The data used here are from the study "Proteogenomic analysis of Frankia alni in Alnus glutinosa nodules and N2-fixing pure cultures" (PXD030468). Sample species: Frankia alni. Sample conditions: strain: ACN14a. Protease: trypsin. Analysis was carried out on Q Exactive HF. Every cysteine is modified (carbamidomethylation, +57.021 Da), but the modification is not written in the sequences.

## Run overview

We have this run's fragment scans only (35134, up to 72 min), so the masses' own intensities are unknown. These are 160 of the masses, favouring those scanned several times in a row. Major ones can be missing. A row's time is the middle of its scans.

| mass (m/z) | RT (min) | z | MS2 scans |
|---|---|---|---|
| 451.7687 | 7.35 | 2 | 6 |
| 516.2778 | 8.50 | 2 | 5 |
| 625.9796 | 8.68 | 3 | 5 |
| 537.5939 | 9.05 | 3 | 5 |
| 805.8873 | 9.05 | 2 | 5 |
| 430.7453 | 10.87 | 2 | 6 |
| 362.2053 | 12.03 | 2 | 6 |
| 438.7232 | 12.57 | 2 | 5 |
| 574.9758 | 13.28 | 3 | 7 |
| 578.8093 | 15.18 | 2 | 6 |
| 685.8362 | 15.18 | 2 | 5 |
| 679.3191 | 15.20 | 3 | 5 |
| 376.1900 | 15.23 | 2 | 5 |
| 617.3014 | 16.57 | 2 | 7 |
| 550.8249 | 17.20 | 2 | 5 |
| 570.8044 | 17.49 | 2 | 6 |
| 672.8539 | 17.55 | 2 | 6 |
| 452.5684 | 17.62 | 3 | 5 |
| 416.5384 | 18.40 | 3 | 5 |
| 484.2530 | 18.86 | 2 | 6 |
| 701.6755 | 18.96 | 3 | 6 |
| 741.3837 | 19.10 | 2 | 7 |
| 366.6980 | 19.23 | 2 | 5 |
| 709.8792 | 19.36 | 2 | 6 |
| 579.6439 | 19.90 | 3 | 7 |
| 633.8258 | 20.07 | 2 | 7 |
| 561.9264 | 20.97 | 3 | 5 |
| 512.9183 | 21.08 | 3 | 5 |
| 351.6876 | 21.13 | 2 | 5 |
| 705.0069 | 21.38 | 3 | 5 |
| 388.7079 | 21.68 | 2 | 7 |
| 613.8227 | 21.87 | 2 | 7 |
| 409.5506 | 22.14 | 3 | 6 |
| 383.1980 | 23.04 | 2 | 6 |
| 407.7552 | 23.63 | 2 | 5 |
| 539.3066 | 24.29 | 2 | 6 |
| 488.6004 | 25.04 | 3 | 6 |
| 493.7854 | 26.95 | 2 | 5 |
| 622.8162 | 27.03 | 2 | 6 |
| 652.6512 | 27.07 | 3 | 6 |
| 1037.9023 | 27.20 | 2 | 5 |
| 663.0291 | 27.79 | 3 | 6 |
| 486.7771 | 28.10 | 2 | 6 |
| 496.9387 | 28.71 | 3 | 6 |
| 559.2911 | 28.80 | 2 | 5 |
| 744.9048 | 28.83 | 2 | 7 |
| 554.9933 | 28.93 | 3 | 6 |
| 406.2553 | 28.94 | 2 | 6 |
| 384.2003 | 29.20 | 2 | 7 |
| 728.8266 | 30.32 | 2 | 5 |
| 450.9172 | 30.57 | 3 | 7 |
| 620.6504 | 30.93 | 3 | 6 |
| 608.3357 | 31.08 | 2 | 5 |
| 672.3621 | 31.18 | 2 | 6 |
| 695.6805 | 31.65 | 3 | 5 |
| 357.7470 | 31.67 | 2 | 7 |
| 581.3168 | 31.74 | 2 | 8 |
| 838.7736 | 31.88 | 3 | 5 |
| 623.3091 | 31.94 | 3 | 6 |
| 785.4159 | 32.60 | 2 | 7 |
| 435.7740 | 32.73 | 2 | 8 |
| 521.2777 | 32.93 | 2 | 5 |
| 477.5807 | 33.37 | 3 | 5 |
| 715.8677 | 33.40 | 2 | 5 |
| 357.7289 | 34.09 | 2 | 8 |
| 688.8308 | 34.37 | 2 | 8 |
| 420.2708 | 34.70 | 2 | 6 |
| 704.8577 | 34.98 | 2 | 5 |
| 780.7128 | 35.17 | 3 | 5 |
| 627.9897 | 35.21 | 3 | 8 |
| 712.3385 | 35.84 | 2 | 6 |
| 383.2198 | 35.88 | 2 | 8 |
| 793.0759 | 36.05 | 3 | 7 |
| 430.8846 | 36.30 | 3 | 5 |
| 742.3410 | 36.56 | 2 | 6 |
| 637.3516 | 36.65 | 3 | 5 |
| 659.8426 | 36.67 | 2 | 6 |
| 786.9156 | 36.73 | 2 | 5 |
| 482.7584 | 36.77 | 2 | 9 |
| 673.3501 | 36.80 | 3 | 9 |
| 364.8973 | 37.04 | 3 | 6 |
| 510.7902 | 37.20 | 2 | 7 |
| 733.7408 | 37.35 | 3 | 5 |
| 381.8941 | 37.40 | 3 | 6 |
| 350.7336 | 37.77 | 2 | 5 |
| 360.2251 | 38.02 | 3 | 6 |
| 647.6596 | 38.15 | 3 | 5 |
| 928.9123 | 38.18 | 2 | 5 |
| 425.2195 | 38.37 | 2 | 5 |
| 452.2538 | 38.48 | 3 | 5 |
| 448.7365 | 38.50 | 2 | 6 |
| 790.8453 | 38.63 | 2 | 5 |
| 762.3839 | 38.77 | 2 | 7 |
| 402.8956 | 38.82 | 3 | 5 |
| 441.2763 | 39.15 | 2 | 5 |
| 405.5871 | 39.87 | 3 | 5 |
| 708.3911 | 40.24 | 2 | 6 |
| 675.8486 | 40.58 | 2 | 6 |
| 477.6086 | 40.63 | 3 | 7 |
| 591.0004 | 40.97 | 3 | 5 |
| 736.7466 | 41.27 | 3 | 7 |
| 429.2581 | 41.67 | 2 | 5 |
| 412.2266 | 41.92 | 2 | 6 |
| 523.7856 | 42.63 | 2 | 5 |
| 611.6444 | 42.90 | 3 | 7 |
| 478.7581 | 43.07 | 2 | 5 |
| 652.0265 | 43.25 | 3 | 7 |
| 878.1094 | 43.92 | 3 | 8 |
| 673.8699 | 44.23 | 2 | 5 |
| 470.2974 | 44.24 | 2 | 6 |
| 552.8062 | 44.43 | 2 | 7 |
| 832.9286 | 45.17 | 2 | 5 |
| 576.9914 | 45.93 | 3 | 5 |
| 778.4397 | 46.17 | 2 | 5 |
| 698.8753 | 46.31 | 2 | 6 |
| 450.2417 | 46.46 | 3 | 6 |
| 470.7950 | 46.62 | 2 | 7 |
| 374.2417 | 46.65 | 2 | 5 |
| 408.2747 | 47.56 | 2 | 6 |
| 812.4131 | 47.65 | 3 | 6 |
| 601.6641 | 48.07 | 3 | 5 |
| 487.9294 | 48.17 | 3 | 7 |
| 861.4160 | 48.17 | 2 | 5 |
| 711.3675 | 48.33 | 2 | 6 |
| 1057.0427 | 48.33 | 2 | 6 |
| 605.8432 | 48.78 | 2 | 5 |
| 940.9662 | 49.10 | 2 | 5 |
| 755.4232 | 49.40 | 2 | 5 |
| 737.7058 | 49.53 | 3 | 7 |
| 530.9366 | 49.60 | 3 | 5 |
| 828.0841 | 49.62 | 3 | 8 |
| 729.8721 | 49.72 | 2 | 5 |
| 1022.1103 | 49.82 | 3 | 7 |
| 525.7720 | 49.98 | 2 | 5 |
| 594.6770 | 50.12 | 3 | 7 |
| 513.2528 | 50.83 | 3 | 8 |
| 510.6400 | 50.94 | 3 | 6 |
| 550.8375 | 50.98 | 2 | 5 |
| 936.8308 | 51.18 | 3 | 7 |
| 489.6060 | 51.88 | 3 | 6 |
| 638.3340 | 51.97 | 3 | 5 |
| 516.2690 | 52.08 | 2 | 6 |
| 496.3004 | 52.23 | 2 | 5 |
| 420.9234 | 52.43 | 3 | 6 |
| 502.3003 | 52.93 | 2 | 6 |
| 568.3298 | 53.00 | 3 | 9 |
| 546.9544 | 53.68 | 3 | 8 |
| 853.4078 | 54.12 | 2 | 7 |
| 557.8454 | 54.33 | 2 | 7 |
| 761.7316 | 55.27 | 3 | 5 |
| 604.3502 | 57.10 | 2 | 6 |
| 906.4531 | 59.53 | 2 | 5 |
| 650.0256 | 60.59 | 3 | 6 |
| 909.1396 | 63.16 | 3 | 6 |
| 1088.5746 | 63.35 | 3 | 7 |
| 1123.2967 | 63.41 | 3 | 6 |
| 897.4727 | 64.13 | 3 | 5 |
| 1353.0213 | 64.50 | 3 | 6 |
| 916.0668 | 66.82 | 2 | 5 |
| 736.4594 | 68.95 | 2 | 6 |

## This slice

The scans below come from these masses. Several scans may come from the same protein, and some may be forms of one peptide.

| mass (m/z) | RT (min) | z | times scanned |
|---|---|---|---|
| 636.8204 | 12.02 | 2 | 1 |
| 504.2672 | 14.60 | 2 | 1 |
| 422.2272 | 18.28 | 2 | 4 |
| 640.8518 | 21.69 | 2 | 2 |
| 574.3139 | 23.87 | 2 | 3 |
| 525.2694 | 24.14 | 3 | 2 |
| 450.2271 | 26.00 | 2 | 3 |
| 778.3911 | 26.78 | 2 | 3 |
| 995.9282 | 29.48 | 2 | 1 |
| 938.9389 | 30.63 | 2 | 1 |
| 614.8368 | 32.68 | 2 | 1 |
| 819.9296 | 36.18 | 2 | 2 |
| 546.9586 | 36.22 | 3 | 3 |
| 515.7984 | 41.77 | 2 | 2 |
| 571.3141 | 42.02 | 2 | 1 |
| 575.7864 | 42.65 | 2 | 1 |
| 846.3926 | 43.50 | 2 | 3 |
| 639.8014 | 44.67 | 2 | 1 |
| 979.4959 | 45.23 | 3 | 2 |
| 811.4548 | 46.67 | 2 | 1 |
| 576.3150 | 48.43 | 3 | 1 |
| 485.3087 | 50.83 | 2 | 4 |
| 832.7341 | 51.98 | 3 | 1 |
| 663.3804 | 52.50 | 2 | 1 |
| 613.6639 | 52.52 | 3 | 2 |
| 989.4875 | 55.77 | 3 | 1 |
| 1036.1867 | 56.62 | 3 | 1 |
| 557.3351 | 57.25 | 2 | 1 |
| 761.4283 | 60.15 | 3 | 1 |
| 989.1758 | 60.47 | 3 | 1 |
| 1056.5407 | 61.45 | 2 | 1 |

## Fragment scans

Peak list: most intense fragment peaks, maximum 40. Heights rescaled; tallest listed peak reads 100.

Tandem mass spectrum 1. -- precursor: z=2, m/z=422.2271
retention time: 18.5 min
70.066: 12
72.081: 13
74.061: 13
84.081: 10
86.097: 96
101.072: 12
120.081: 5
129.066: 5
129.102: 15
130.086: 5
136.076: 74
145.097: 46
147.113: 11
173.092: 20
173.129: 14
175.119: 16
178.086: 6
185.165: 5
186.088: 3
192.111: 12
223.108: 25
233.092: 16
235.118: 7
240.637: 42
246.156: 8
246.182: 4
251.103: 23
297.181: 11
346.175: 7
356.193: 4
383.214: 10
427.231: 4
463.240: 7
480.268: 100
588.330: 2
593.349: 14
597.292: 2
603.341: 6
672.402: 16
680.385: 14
Annotated peaks: {"immonium P": 70.066, "immonium L/I": 86.097, "immonium Y": 136.076, "y1": 175.119, "a2": 223.108, "b2-H2O": 233.092, "internal-PH": 235.118, "y4²⁺": 240.637, "y2": 246.156, "b2": 251.103, "y5²⁺": 297.181, "b3-H2O": 346.175, "y3": 383.214, "y4-NH3": 463.240, "y4": 480.268, "y5": 593.349, "y6": 680.385}
Best hit: YSLPHAR, near certain, 99%
From: ATP-dependent Clp protease proteolytic subunit (clpP, Q0RPH3)

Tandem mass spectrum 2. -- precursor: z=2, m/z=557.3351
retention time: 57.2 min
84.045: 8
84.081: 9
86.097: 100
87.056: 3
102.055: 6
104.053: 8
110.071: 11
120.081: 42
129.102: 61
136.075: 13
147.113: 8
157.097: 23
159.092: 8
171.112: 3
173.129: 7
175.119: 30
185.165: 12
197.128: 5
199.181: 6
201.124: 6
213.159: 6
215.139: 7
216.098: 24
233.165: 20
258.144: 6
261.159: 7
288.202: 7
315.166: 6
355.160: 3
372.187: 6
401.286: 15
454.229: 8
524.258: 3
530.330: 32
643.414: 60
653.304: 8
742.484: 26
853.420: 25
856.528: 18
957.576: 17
Annotated peaks: {"immonium E-H2O": 84.045, "immonium L/I": 86.097, "immonium N": 87.056, "immonium E": 102.055, "a2": 129.102, "b2": 157.097, "internal-VT-CO": 173.129, "y1": 175.119, "internal-VL-CO": 185.165, "internal-VT": 201.124, "internal-VL": 213.159, "internal-TN": 216.098, "b3": 258.144, "y2": 288.202, "internal-VTN": 315.166, "b4-NH3": 355.160, "b4": 372.187, "y3": 401.286, "b5-NH3": 454.229, "y4": 530.330, "y5": 643.414, "y6": 742.484, "y7": 856.528, "y8": 957.576}
Best hit: GVTNVLEILR, near certain, 99%
From: FMN-dependent alpha-hydroxy acid dehydrogenase (FRAAL3579, Q0RJT8)

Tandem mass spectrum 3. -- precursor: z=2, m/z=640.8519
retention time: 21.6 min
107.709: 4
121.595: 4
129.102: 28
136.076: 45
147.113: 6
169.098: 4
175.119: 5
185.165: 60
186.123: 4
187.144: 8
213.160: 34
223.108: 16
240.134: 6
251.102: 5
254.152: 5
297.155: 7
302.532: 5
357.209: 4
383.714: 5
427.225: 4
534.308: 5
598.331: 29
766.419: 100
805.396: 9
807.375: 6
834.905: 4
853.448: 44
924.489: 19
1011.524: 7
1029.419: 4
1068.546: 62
Annotated peaks: {"internal-PA": 169.098, "y1": 175.119, "a2": 185.165, "b2": 213.160, "internal-AAP": 240.134, "b4": 357.209, "y8²⁺": 383.714, "y9²⁺": 427.225, "y6": 598.331, "y8": 766.419, "y9": 853.448, "y10": 924.489, "y11": 1011.524, "y12": 1068.546}
Best hit: IVGSASPAPSAAPR, near certain, 99%
From: DNA binding protein (FRAAL2402, Q0RN42)

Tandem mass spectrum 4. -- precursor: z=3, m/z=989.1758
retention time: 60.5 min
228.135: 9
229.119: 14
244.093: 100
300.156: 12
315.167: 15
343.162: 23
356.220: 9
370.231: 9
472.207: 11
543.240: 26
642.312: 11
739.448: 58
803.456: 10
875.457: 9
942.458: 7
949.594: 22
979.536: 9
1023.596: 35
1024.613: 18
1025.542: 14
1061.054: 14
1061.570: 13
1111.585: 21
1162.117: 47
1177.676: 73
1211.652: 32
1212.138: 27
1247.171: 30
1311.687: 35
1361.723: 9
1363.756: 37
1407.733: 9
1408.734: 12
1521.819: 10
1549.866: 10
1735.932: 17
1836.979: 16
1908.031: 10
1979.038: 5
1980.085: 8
Annotated peaks: {"internal-GAV": 228.135, "internal-VE": 229.119, "b3": 244.093, "internal-AVE": 300.156, "a4": 315.167, "b4": 343.162, "y6²⁺": 370.231, "b5": 472.207, "b6": 543.240, "b7": 642.312, "y6": 739.448, "y8": 949.594, "y19²⁺": 1025.542, "y20²⁺": 1061.054, "y21²⁺": 1111.585, "y22²⁺": 1162.117, "y10": 1177.676, "y23²⁺": 1211.652, "y24²⁺": 1247.171, "y25²⁺": 1311.687, "y11": 1363.756, "y13": 1549.866, "y15": 1735.932, "y16": 1836.979, "y17": 1908.031, "y18": 1979.038}
Best hit: DGAVEAVTTAAAATGESVWPMPLPPELRK with an M+1 precursor, near certain, 99%
From: Probable cytosol aminopeptidase (pepA, Q0RFF5)

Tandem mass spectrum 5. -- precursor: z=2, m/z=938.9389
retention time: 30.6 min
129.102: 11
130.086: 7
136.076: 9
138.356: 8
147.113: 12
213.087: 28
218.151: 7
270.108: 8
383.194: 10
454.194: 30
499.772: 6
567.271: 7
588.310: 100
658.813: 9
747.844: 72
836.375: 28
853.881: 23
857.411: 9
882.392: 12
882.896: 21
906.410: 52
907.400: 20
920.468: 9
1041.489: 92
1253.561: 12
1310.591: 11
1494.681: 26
Annotated peaks: {"internal-PD": 213.087, "internal-GPD": 270.108, "b4": 383.194, "internal-PDPSG": 454.194, "b6": 567.271, "y6": 588.310, "y16²⁺": 747.844, "b9": 836.375, "y18²⁺": 853.881, "y9": 857.411, "y19²⁺": 882.392, "y19²⁺ iso1": 882.896, "y11": 1041.489, "y13": 1253.561, "y14": 1310.591, "y16": 1494.681}
Best hit: LGPDPSGPDPSGPDPSGTAR, very likely, 90%
From: 2-amino-4-hydroxy-6-hydroxymethyldihydropteridine diphosphokinase (folK, Q0RB57)

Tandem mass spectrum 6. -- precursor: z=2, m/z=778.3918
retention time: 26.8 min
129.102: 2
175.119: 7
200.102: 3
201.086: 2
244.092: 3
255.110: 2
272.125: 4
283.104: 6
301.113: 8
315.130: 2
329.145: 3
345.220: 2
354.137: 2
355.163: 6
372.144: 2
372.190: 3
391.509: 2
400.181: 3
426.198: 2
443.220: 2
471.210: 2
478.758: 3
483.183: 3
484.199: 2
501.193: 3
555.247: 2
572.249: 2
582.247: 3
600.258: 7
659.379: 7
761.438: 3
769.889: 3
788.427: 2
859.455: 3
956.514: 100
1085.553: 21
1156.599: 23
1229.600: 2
Annotated peaks: {"a2": 129.102, "y1": 175.119, "internal-GAA": 200.102, "internal-AE": 201.086, "internal-EN": 244.092, "b3": 272.125, "internal-GDGA": 301.113, "internal-AEN": 315.130, "b4": 329.145, "y3": 345.220, "b5": 400.181, "a6": 443.220, "b6": 471.210, "y9²⁺": 478.758, "b7-H2O": 582.247, "b7": 600.258, "y6": 659.379, "parent-NH3²⁺": 769.889, "y7": 788.427, "y8": 859.455, "y9": 956.514, "y10": 1085.553, "y11": 1156.599}
Best hit: VGDGAAEPAENTVVAR, near certain, 99%
From: Lysine--tRNA ligase (lysS, Q0RPT6)

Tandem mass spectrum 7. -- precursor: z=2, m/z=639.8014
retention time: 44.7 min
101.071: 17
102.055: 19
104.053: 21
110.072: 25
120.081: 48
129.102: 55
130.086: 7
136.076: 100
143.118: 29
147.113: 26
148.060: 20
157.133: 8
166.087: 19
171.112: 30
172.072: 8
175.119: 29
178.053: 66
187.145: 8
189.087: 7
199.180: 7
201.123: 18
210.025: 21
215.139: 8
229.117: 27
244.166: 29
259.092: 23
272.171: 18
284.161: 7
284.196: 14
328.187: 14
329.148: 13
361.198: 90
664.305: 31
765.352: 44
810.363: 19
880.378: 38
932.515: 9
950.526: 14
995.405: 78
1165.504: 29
Annotated peaks: {"a2": 143.118, "b2": 171.112, "y1": 175.119, "b3": 284.196, "y2": 361.198, "y5": 664.305, "y6": 765.352, "y7": 880.378, "y8": 995.405, "y10": 1165.504}
Best hit: LGIDDTSTDWR, near certain, 99%
From: Myo-inositol 2-dehydrogenase (FRAAL3556, Q0RJW1)

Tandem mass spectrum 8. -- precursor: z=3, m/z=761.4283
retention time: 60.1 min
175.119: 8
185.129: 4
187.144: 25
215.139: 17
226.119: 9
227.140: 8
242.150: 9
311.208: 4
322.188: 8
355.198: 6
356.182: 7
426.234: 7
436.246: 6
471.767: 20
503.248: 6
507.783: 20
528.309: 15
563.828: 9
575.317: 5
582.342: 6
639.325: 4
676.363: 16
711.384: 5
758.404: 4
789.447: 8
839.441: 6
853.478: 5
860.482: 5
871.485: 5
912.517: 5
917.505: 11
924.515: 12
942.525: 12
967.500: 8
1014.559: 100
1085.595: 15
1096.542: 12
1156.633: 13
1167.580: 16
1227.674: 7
Annotated peaks: {"y1": 175.119, "internal-LA": 185.129, "a2": 187.144, "b2": 215.139, "internal-APG": 226.119, "internal-LAG": 242.150, "b5-H2O": 426.234, "y10²⁺": 507.783, "y5": 575.317, "y6": 676.363, "b9": 758.404, "y7": 789.447, "b10-H2O": 853.478, "y8": 860.482, "b10": 871.485, "y9": 917.505, "b11-H2O": 924.515, "b11": 942.525, "y10": 1014.559, "y11": 1085.595, "y12": 1156.633, "y13": 1227.674}
Best hit: TLAGTGSVALALAAAPGAITAESLR, near certain, 99%
From: Probable cytosol aminopeptidase (pepA, Q0RFF5)

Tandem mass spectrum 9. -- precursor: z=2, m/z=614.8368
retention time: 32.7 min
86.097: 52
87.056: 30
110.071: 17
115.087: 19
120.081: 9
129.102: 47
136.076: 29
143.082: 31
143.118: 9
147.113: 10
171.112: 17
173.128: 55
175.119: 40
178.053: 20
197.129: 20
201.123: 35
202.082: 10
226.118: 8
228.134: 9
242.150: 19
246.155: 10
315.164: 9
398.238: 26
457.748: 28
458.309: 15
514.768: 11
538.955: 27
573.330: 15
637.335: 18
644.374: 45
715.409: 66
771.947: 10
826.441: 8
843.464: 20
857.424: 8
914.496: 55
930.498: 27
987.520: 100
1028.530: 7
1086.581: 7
Annotated peaks: {"immonium L/I": 86.097, "a2": 115.087, "b2": 143.082, "internal-AV-CO": 143.118, "internal-AV": 171.112, "y1": 175.119, "internal-AVG": 228.134, "b3": 242.150, "y2": 246.155, "internal-AVGS": 315.164, "y4": 458.309, "y5": 573.330, "y6": 644.374, "y7": 715.409, "y8-NH3": 826.441, "y8": 843.464, "y9": 930.498, "y10": 987.520, "y11": 1086.581}
Best hit: AAVGSQAADLVAR, near certain, 99%
From: Tryptophan synthase alpha chain (trpA, Q0RFY1)

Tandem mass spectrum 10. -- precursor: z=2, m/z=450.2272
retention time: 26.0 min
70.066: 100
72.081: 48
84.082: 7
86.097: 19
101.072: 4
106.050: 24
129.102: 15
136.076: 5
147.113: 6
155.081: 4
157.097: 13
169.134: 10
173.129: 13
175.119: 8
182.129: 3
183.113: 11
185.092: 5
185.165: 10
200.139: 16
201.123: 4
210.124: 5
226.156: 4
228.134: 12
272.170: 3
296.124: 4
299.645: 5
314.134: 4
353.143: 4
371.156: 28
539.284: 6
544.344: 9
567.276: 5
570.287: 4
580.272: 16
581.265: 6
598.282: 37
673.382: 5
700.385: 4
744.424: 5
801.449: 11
Annotated peaks: {"immonium P": 70.066, "immonium V": 72.081, "a1": 101.072, "y1": 106.050, "internal-GP": 155.081, "internal-PS-CO": 157.097, "internal-PS": 185.092, "a2": 200.139, "b2-H2O": 210.124, "b2": 228.134, "internal-PSE-H2O": 296.124, "internal-PSE": 314.134, "internal-PSEG": 371.156, "internal-PSEGPV": 567.276, "a6": 570.287, "b6-H2O": 580.272, "b6-NH3": 581.265, "b6": 598.282}
Best hit: QVPSEGPVS, very likely, 90%
From: ATP-dependent Clp protease proteolytic subunit (clpP, Q0RPH3)

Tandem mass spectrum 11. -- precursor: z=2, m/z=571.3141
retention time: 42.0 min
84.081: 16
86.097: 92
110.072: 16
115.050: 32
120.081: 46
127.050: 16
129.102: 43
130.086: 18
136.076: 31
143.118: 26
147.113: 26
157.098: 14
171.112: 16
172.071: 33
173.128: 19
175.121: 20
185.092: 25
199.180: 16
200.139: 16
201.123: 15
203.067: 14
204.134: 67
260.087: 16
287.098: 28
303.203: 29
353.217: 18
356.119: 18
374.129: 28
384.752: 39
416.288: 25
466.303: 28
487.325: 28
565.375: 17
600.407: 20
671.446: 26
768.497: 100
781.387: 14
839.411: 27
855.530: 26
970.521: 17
Annotated peaks: {"immonium K-NH3": 84.081, "immonium L/I": 86.097, "b2": 115.050, "y1-H2O": 129.102, "y1-NH3": 130.086, "y1": 147.113, "internal-VG": 157.098, "b3": 172.071, "internal-SP": 185.092, "internal-DS": 203.067, "y2": 204.134, "internal-GDS": 260.087, "b4": 287.098, "y3": 303.203, "internal-PALA": 353.217, "b5-H2O": 356.119, "b5": 374.129, "y8²⁺": 384.752, "y4": 416.288, "internal-PALAL": 466.303, "y5": 487.325, "internal-PALALV": 565.375, "y6": 600.407, "y7": 671.446, "y8": 768.497, "y9": 855.530}
Best hit: GGGDSPALALVGK, near certain, 99%
From: Probable cytosol aminopeptidase (pepA, Q0RFF5)

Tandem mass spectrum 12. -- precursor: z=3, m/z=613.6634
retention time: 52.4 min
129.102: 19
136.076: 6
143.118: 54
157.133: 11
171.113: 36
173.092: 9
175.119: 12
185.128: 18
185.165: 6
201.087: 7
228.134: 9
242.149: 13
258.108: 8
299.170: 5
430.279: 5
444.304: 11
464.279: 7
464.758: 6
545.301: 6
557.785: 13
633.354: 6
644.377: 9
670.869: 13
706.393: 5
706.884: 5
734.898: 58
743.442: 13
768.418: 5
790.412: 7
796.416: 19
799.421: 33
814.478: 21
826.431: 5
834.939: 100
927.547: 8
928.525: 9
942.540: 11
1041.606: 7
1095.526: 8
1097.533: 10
Annotated peaks: {"immonium Y": 136.076, "a2": 143.118, "internal-AL-CO": 157.133, "b2": 171.113, "internal-AE-CO": 173.092, "y1": 175.119, "internal-AL": 185.128, "internal-AE": 201.087, "b3": 242.149, "internal-AEG": 258.108, "y3": 444.304, "y9²⁺": 557.785, "y11²⁺": 670.869, "y5": 706.393, "y13²⁺": 734.898, "y14-H2O²⁺": 790.412, "y14²⁺": 799.421, "y15-NH3²⁺": 826.431, "y15²⁺": 834.939, "y9-NH3": 1097.533}
Best hit: AVAEGALLGTYSFDRLR, near certain, 99%
From: Probable cytosol aminopeptidase (pepA, Q0RFF5)

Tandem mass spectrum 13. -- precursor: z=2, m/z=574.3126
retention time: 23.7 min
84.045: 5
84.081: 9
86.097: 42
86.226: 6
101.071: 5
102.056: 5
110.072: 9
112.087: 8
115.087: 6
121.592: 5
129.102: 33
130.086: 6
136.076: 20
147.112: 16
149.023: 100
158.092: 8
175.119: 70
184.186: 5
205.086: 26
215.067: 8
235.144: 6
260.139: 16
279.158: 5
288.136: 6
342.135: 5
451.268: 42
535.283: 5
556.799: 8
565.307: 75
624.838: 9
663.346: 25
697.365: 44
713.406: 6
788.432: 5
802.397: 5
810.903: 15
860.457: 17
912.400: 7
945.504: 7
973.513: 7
Annotated peaks: none made
Best hit: no reliable match

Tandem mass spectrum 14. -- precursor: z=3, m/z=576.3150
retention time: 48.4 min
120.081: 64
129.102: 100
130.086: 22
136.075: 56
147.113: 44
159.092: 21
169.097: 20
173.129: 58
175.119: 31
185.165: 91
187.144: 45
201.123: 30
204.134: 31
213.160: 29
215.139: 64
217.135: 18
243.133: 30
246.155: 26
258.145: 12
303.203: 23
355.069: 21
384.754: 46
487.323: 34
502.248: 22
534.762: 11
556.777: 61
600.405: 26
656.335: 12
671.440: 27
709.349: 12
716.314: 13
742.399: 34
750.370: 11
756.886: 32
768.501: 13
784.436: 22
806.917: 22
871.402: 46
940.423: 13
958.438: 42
Annotated peaks: {"y1-H2O": 129.102, "y1-NH3": 130.086, "y1": 147.113, "immonium W": 159.092, "internal-PA": 169.097, "internal-LV-CO": 185.165, "y2": 204.134, "internal-LV": 213.160, "a2": 215.139, "b2": 243.133, "y3": 303.203, "y8²⁺": 384.754, "y5": 487.323, "y6": 600.405, "y7": 671.440, "y15²⁺": 742.399, "y8": 768.501, "y16²⁺": 806.917, "b8": 871.402, "b9-H2O": 940.423, "b9": 958.438}
Best hit: LEWRGGGDSPALALVGK with an M+1 precursor, near certain, 99%
From: Probable cytosol aminopeptidase (pepA, Q0RFF5)

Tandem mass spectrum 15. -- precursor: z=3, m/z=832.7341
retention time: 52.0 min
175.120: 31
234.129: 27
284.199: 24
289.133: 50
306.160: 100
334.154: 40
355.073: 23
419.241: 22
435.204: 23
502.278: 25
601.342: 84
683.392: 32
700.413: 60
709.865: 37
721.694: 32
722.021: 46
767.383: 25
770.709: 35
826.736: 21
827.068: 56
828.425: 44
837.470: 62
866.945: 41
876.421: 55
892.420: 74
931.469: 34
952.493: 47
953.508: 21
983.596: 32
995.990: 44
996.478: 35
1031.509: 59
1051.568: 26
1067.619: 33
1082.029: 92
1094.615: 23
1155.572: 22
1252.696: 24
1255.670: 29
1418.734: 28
Annotated peaks: {"y1": 175.120, "a2": 306.160, "b2": 334.154, "y7²⁺": 419.241, "b3": 435.204, "y4": 502.278, "y5": 601.342, "y6-NH3": 683.392, "y6": 700.413, "y12²⁺": 709.865, "y19³⁺": 721.694, "y13²⁺": 767.383, "y20³⁺": 770.709, "parent-H2O³⁺": 826.736, "parent-NH3³⁺": 827.068, "y7": 837.470, "y15²⁺": 866.945, "y16²⁺": 931.469, "y8": 952.493, "y17²⁺": 995.990, "y18²⁺": 1031.509, "y9": 1051.568, "y19²⁺": 1082.029, "y20²⁺": 1155.572, "y11": 1255.670, "y12": 1418.734}
Best hit: WFTAEEAKDYGFVDHVVQQAR, near certain, 99%
From: ATP-dependent Clp protease proteolytic subunit (clpP, Q0RPH3)

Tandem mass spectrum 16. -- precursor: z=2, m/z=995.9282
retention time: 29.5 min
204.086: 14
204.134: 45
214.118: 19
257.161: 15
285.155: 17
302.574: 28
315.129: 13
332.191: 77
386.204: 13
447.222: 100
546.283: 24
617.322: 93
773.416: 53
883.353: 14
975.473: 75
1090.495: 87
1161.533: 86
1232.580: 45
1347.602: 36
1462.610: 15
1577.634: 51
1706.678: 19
Annotated peaks: {"y2": 204.134, "b3": 214.118, "y3-H2O": 257.161, "b4": 285.155, "y4": 332.191, "y5": 447.222, "y6": 546.283, "y7": 617.322, "y9": 773.416, "b10-H2O": 883.353, "y11": 975.473, "y12": 1090.495, "y13": 1161.533, "y14": 1232.580, "y15": 1347.602, "y16": 1462.610, "y17": 1577.634, "y18": 1706.678}
Best hit: GVGAEDDDAADSDGVAVDGAGK, near certain, 99%
From: Integral membrane protein (FRAAL5896, Q0RDE8)

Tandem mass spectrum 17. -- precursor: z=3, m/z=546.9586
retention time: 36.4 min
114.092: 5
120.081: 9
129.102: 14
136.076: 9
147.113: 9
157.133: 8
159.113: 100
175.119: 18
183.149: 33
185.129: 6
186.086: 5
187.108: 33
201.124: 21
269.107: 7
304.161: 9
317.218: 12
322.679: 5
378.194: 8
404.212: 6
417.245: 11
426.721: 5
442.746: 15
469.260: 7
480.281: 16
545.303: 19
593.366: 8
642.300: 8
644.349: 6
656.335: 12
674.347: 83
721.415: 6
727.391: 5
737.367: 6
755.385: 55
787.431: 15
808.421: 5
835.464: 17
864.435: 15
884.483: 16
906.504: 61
Annotated peaks: {"immonium F": 120.081, "a2": 157.133, "y1": 175.119, "b2": 185.129, "internal-GQ": 186.086, "y2": 304.161, "b7²⁺": 378.194, "y3": 417.245, "b8²⁺": 426.721, "y7²⁺": 442.746, "b4": 469.260, "y4": 545.303, "y5-H2O": 656.335, "y5": 674.347, "a7": 727.391, "b7-H2O": 737.367, "b7": 755.385, "y6": 787.431, "y7": 884.483}
Best hit: IAFHTGQPIEQIER, near certain, 99%
From: ATP-dependent Clp protease proteolytic subunit (clpP, Q0RPH3)

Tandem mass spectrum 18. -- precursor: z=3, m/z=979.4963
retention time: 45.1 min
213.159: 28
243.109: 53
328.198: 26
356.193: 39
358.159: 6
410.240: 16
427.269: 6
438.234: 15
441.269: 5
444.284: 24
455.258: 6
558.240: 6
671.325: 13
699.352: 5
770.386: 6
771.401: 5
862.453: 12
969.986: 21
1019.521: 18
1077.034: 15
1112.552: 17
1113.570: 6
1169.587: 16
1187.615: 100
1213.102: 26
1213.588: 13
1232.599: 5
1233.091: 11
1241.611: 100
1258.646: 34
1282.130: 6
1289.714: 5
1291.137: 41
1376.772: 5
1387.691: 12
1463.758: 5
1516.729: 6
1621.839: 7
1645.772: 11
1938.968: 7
Annotated peaks: {"y7²⁺": 356.193, "y14²⁺": 699.352, "y17²⁺": 862.453, "b20²⁺": 969.986, "b21²⁺": 1019.521, "b23²⁺": 1112.552, "b20": 1938.968}
Best hit: VGDGAAEPAENTVVARSRGTVEGGPVDAPR with an M+2 precursor, toss-up, 60%
From: Lysine--tRNA ligase (lysS, Q0RPT6), if the peptide is right

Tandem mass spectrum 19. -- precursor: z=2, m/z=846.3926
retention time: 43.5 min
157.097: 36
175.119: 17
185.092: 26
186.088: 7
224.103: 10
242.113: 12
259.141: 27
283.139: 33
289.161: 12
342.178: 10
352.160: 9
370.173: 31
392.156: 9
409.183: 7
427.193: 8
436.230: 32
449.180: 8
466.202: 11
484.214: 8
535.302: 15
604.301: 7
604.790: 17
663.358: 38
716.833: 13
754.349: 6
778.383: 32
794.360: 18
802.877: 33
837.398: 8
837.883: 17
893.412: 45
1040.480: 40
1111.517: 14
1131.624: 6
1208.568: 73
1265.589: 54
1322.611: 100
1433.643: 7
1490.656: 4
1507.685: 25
Annotated peaks: {"a2": 157.097, "y1": 175.119, "b2": 185.092, "internal-GQ": 186.088, "b3-H2O": 224.103, "b3": 242.113, "internal-PGQ": 283.139, "y2": 289.161, "a4": 342.178, "b4-H2O": 352.160, "b4": 370.173, "b5-H2O": 409.183, "b5": 427.193, "y3": 436.230, "b6-H2O": 466.202, "b6": 484.214, "y4": 535.302, "y10²⁺": 604.790, "y5": 663.358, "y13-H2O²⁺": 716.833, "y14²⁺": 754.349, "y6": 778.383, "y15-NH3²⁺": 794.360, "y15²⁺": 802.877, "parent-NH3²⁺": 837.883, "y7": 893.412, "y8": 1040.480, "y9": 1111.517, "y10": 1208.568, "y11": 1265.589, "y12": 1322.611, "y13-NH3": 1433.643, "y14-NH3": 1490.656, "y14": 1507.685}
Best hit: SPGQGGPAFDDQVFNR, near certain, 99%
From: ATP-dependent Clp protease proteolytic subunit (clpP, Q0RPH3)

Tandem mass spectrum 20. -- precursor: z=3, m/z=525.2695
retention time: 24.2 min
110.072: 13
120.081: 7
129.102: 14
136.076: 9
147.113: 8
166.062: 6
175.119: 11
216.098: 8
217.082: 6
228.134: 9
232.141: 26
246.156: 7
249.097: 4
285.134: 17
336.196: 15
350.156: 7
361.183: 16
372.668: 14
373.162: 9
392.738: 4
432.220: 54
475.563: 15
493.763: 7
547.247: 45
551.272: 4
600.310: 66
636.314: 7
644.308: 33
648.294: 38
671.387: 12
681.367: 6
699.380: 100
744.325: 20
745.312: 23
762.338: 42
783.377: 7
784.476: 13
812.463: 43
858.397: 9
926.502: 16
Annotated peaks: {"y1": 175.119, "b3": 216.098, "internal-TD": 217.082, "internal-LN": 228.134, "y2": 232.141, "y3": 361.183, "y7-H2O²⁺": 372.668, "y7-NH3²⁺": 373.162, "y4": 432.220, "y5": 547.247, "b6": 600.310, "y6": 648.294, "a7": 671.387, "b7-H2O": 681.367, "b7": 699.380, "y7-H2O": 744.325, "y7-NH3": 745.312, "y7": 762.338, "b8": 812.463, "y8-NH3": 858.397, "b9": 926.502}
Best hit: GGTRVEVLNTDAEGR, near certain, 99%
From: Probable cytosol aminopeptidase (pepA, Q0RFF5)

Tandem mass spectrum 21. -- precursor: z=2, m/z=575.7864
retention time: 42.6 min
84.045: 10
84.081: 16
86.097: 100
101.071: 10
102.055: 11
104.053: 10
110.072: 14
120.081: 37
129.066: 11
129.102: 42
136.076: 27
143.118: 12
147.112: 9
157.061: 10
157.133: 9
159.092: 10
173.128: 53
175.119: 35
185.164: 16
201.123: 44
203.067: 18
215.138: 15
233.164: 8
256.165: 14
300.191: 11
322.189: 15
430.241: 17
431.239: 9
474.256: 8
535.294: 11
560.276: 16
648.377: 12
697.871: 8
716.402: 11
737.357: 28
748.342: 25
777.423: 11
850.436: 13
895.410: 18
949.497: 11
Annotated peaks: {"immonium E-H2O": 84.045, "immonium L/I": 86.097, "immonium E": 102.055, "immonium M": 104.053, "immonium F": 120.081, "y1": 175.119, "b3": 256.165, "y6": 560.276, "y8": 748.342, "y9": 895.410}
Best hit: AALFGMAAGGER, very likely, 90%
From: FMN-dependent alpha-hydroxy acid dehydrogenase (FRAAL3579, Q0RJT8)

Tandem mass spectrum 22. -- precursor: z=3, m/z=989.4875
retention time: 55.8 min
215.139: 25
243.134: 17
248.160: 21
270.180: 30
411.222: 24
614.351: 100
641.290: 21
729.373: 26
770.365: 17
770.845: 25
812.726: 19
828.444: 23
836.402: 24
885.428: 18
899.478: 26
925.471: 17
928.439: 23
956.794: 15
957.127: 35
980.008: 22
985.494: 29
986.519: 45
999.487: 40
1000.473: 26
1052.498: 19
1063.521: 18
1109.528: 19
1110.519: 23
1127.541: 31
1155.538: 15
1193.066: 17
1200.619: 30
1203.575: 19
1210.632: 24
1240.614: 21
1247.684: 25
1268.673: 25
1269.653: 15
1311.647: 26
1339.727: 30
Annotated peaks: {"y2": 248.160, "y3": 411.222, "b5": 641.290, "b16²⁺": 770.845, "y7": 928.439, "y8": 999.487, "b10": 1052.498, "b11": 1109.528, "y9-NH3": 1110.519, "y9": 1127.541, "y10": 1240.614, "y11": 1311.647}
Best hit: IMMHQPSGGIGGTASDIAIQAEQM[Oxidation]LYTK with an M+2 precursor, very likely, 90%
From: ATP-dependent Clp protease proteolytic subunit (clpP, Q0RPH3)

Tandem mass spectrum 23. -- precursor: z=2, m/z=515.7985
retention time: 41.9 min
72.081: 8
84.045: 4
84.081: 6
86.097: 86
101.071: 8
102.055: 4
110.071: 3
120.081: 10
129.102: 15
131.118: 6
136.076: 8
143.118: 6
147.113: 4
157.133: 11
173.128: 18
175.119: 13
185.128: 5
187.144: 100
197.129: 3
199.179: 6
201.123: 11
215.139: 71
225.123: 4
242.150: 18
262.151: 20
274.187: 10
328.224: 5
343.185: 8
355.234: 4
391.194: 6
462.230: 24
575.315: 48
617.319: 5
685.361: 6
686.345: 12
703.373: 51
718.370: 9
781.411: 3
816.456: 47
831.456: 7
Annotated peaks: {"immonium E-H2O": 84.045, "immonium L/I": 86.097, "immonium Q": 101.071, "immonium E": 102.055, "internal-LA-CO": 157.133, "y1": 175.119, "internal-LA": 185.128, "a2": 187.144, "b2-H2O": 197.129, "b2": 215.139, "internal-IQ": 242.150, "y2": 262.151, "b3": 328.224, "y6-H2O²⁺": 343.185, "internal-LIQ": 355.234, "y3": 391.194, "y4": 462.230, "y5": 575.315, "y6-H2O": 685.361, "y6-NH3": 686.345, "y6": 703.373, "y7": 816.456}
Best hit: TLIQLAESR, near certain, 99%
From: Probable cytosol aminopeptidase (pepA, Q0RFF5)

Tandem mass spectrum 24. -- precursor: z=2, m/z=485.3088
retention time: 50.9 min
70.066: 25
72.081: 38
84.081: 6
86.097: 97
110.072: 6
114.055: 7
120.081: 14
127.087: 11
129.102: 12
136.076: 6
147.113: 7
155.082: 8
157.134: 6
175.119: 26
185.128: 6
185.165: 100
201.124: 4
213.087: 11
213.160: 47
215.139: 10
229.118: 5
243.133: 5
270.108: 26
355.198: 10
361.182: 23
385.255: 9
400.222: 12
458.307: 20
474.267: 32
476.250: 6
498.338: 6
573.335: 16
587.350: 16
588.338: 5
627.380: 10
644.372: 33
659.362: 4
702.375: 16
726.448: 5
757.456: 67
Annotated peaks: {"immonium V": 72.081, "immonium L/I": 86.097, "internal-LA-CO": 157.134, "y1": 175.119, "internal-LA": 185.128, "a2": 185.165, "b2": 213.160, "y4": 458.307, "y5": 573.335, "y6": 644.372, "y7": 757.456}
Best hit: LVLADALVR, near certain, 99%
From: Probable cytosol aminopeptidase (pepA, Q0RFF5)

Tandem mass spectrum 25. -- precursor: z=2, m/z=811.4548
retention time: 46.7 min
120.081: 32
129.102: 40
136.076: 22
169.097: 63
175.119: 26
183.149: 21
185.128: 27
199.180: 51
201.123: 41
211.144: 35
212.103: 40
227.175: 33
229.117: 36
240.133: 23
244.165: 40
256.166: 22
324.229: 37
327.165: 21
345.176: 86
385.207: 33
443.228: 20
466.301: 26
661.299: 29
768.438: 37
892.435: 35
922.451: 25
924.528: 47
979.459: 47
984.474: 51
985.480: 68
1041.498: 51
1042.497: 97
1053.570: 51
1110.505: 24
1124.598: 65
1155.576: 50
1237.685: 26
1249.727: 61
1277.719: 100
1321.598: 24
Annotated peaks: {"b2": 185.128, "b3": 256.166, "y4-H2O": 327.165, "y4": 345.176, "b4": 385.207, "y8": 768.438, "y10": 924.528, "y11": 1053.570, "y12": 1124.598, "y13": 1237.685, "a13": 1249.727, "b13": 1277.719}
Best hit: LAAELAEGVRAPVPASA, very likely, 90%
From: Tryptophan synthase alpha chain (trpA, Q0RFY1)

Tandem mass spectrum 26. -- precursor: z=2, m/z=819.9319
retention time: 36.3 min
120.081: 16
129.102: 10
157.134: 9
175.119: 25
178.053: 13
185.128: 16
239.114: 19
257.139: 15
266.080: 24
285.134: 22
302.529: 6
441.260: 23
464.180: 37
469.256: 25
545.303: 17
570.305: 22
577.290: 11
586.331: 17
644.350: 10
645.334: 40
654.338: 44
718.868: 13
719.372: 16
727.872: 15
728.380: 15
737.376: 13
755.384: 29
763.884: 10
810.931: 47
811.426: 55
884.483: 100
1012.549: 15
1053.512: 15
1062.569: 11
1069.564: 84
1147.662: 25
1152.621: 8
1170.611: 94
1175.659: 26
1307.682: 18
Same neutral mass as scan 17, at another charge and at about the same time. Shared peaks include scan 17's b2, b4, b7, y1, y4 and y7.
Annotated peaks: {"immonium F": 120.081, "a2": 157.134, "y1": 175.119, "b2": 185.128, "internal-HT": 239.114, "internal-FH-CO": 257.139, "internal-FH": 285.134, "a4": 441.260, "b4": 469.256, "y4": 545.303, "b5": 570.305, "y11-H2O²⁺": 645.334, "y11²⁺": 654.338, "y12-H2O²⁺": 718.868, "y12-H2O²⁺ iso1": 719.372, "y12²⁺": 727.872, "y12²⁺ iso1": 728.380, "b7-H2O": 737.376, "b7": 755.384, "parent-H2O²⁺": 810.931, "parent-NH3²⁺": 811.426, "y7": 884.483, "y8": 1012.549, "y9": 1069.564, "y10": 1170.611, "y11": 1307.682}
Best hit: IAFHTGQPIEQIER, near certain, 99%
From: ATP-dependent Clp protease proteolytic subunit (clpP, Q0RPH3)

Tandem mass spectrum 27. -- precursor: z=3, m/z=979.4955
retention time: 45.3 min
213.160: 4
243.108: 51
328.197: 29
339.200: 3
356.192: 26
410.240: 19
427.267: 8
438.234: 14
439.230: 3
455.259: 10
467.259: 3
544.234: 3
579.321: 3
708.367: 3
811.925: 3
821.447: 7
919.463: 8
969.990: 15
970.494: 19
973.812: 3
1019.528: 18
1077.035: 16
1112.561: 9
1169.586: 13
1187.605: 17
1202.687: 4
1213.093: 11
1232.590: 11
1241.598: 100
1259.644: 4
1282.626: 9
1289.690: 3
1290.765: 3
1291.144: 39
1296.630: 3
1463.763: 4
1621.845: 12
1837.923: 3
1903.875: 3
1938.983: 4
Annotated peaks: {"y7²⁺": 356.192, "b19²⁺": 919.463, "b20²⁺": 969.990, "b20²⁺ iso1": 970.494, "b21²⁺": 1019.528, "b23²⁺": 1112.561, "y25-NH3²⁺": 1259.644, "b27²⁺": 1296.630, "b19": 1837.923, "b20": 1938.983}
Best hit: VGDGAAEPAENTVVARSRGTVEGGPVDAPR with an M+2 precursor, long shot, 35%
From: Lysine--tRNA ligase (lysS, Q0RPT6), if the peptide is right

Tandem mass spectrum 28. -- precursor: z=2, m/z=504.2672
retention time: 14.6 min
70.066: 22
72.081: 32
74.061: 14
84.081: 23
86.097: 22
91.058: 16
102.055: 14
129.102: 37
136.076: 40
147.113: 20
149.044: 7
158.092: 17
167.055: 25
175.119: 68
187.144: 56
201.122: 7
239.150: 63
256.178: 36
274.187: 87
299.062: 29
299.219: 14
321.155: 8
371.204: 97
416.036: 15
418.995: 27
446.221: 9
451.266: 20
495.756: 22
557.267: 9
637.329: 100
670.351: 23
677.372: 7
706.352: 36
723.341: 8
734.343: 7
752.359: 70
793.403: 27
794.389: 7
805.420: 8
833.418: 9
Annotated peaks: {"immonium V": 72.081, "immonium E": 102.055, "immonium Y": 136.076, "y1-NH3": 158.092, "y1": 175.119, "b2-NH3": 239.150, "b2": 256.178, "y2": 274.187, "b3": 371.204, "y7-NH3²⁺": 446.221, "parent-NH3²⁺": 495.756, "y5": 637.329, "a6": 706.352, "b6": 734.343, "y6": 752.359, "a7": 805.420, "b7": 833.418}
Best hit: VRDYAEVR, long shot, 35%
From: Holliday junction branch migration complex subunit RuvB (ruvB, Q0RNU6), if the peptide is right

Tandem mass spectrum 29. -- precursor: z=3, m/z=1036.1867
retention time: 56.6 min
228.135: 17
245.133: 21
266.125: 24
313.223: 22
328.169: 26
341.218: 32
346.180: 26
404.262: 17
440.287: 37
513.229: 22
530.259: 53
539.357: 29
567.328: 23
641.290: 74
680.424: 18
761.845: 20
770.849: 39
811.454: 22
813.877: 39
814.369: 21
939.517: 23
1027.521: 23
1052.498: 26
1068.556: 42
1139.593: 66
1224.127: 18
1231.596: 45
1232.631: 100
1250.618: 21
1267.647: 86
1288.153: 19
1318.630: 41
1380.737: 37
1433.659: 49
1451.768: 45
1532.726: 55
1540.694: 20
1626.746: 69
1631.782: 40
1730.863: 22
Annotated peaks: {"internal-GGI": 228.135, "b2": 245.133, "internal-HQ": 266.125, "y3": 404.262, "b4": 513.229, "y4": 567.328, "b5": 641.290, "b16-H2O²⁺": 761.845, "b16²⁺": 770.849, "y6": 811.454, "y7": 939.517, "b10": 1052.498, "y8": 1068.556, "y9": 1139.593, "y24-NH3²⁺": 1224.127, "y24²⁺": 1232.631, "y10-NH3": 1250.618, "y10": 1267.647, "y25-NH3²⁺": 1288.153, "y11": 1380.737, "y12": 1451.768, "b16": 1540.694}
Best hit: IMMHQPSGGIGGTASDIAIQAEQMLYTKR with an M+2 precursor, near certain, 99%
From: ATP-dependent Clp protease proteolytic subunit (clpP, Q0RPH3)

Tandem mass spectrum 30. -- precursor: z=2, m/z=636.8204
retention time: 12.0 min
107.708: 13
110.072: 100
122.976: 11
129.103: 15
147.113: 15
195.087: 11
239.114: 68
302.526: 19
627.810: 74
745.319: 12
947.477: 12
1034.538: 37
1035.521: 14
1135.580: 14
Annotated peaks: {"immonium H": 110.072, "y1-H2O": 129.103, "y1": 147.113, "b2": 239.114, "parent-H2O²⁺": 627.810, "b7": 745.319, "y9": 947.477, "y10": 1034.538, "y11": 1135.580}
Best hit: HTSYQAGPANVK, very likely, 90%
From: Myo-inositol 2-dehydrogenase (FRAAL3556, Q0RJW1)

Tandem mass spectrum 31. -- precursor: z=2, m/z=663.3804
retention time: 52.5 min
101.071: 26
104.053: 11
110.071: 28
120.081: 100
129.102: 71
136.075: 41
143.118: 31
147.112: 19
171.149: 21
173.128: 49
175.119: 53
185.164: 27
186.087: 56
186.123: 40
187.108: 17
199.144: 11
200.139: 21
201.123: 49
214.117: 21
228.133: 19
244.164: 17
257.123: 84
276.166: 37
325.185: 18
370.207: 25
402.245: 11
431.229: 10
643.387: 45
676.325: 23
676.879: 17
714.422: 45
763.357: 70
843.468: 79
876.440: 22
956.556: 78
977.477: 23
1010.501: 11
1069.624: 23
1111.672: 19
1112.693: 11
Annotated peaks: {"y1": 175.119, "b2": 186.087, "internal-AGV": 228.133, "b3": 257.123, "b4": 370.207, "y4": 402.245, "y7": 643.387, "y8": 714.422, "y9": 843.468, "y10": 956.556, "y11": 1069.624}
Best hit: ANALLEAGLAGVAR, near certain, 99%
From: Phosphoglucomutase (pgm, Q0RPE8)

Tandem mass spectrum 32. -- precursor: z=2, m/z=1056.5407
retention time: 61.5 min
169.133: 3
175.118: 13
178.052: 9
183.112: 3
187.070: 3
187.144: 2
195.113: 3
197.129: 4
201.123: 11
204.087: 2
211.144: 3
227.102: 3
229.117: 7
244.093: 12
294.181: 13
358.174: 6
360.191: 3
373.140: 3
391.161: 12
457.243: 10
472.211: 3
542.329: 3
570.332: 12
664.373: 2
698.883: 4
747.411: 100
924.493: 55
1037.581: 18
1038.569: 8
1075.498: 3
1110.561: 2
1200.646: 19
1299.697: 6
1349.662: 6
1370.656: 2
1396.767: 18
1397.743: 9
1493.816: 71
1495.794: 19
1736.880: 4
Annotated peaks: {"internal-PV-CO": 169.133, "y1": 175.118, "internal-GE": 187.070, "internal-PP": 195.113, "internal-PV": 197.129, "a2": 201.123, "internal-LP": 211.144, "internal-EP": 227.102, "b2": 229.117, "internal-GGE": 244.093, "internal-PPV": 294.181, "b3-H2O": 358.174, "internal-PVY": 360.191, "internal-FGGE": 391.161, "internal-PPVY": 457.243, "b5-H2O": 472.211, "internal-PPVYL": 570.332, "y6": 664.373, "y12²⁺": 698.883, "y13²⁺": 747.411, "y8": 924.493, "y9": 1037.581, "b10": 1075.498, "y10": 1200.646, "y11": 1299.697, "y12": 1396.767, "y13": 1493.816, "y16": 1736.880}
Best hit: EVFGGEPPVYLPYSFVGVR, near certain, 99%
From: Lysine--tRNA ligase (lysS, Q0RPT6)

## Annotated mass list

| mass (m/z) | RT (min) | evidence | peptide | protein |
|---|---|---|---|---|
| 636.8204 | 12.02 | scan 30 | HTSYQAGPANVK | Myo-inositol 2-dehydrogenase (Q0RJW1) |
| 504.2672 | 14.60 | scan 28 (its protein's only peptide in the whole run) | VRDYAEVR (only a guess) | ruvB, if the peptide is right (rests on one peptide) |
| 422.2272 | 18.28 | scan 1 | YSLPHAR | clpP |
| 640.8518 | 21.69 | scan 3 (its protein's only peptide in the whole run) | IVGSASPAPSAAPR | DNA binding protein (Q0RN42) (rests on one peptide) |
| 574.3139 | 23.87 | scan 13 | unassigned | - |
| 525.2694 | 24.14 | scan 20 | GGTRVEVLNTDAEGR | pepA |
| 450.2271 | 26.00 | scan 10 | QVPSEGPVS | clpP |
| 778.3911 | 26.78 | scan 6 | VGDGAAEPAENTVVAR | lysS |
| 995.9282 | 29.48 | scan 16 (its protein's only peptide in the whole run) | GVGAEDDDAADSDGVAVDGAGK | Integral membrane protein (Q0RDE8) (rests on one peptide) |
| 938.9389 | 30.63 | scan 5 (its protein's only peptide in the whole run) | LGPDPSGPDPSGPDPSGTAR | folK (rests on one peptide) |
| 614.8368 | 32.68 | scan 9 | AAVGSQAADLVAR | trpA |
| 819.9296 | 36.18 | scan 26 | IAFHTGQPIEQIER | clpP |
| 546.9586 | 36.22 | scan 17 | IAFHTGQPIEQIER | clpP |
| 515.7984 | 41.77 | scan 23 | TLIQLAESR | pepA |
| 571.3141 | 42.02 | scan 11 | GGGDSPALALVGK | pepA |
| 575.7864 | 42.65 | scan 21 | AALFGMAAGGER | FMN-dependent alpha-hydroxy acid dehydrogenase (Q0RJT8) |
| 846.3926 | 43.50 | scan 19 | SPGQGGPAFDDQVFNR | clpP |
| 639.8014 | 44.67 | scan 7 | LGIDDTSTDWR | Myo-inositol 2-dehydrogenase (Q0RJW1) |
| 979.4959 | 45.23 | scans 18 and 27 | VGDGAAEPAENTVVARSRGTVEGGPVDAPR with an M+2 precursor (uncertain) | lysS, if the peptide is right |
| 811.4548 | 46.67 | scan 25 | LAAELAEGVRAPVPASA | trpA |
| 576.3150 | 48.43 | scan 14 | LEWRGGGDSPALALVGK with an M+1 precursor | pepA |
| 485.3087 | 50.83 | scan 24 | LVLADALVR | pepA |
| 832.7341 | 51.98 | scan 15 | WFTAEEAKDYGFVDHVVQQAR | clpP |
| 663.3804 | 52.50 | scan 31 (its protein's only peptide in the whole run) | ANALLEAGLAGVAR | pgm (rests on one peptide) |
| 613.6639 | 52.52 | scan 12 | AVAEGALLGTYSFDRLR | pepA |
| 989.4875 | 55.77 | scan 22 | IMMHQPSGGIGGTASDIAIQAEQM[Oxidation]LYTK with an M+2 precursor | clpP |
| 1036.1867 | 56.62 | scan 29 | IMMHQPSGGIGGTASDIAIQAEQMLYTKR with an M+2 precursor | clpP |
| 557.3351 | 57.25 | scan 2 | GVTNVLEILR | FMN-dependent alpha-hydroxy acid dehydrogenase (Q0RJT8) |
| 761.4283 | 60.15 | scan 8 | TLAGTGSVALALAAAPGAITAESLR | pepA |
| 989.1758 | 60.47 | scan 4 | DGAVEAVTTAAAATGESVWPMPLPPELRK with an M+1 precursor | pepA |
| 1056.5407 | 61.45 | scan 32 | EVFGGEPPVYLPYSFVGVR | lysS |

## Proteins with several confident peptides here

- Scans 1, 10, 15, 17, 19, 22, 26 and 29: 7 peptides of ATP-dependent Clp protease proteolytic subunit (clpP, Q0RPH3). These scans cover residues 18-33, 123-158, 164-177 and 184-213 of its 213 residues.
- Scans 2 and 21: 2 peptides of FMN-dependent alpha-hydroxy acid dehydrogenase (FRAAL3579, Q0RJT8). These scans cover residues 336-357 of its 392 residues.
- Scans 4, 8, 11, 12, 14, 20, 23 and 24: 8 peptides of Probable cytosol aminopeptidase (pepA, Q0RFF5). These scans cover residues 95-136, 242-258, 330-353, 387-415 and 484-492 of its 505 residues.
- Scans 6 and 32: 2 peptides of Lysine--tRNA ligase (lysS, Q0RPT6). These scans cover residues 335-353 and 415-430 of its 625 residues. Scans 18 and 27 may belong here too.
- Scans 7 and 30: 2 peptides of Myo-inositol 2-dehydrogenase (FRAAL3556, Q0RJW1). These scans cover residues 47-57 and 271-282 of its 360 residues.
- Scans 9 and 25: 2 peptides of Tryptophan synthase alpha chain (trpA, Q0RFY1). These scans cover residues 186-198 and 259-275 of its 275 residues.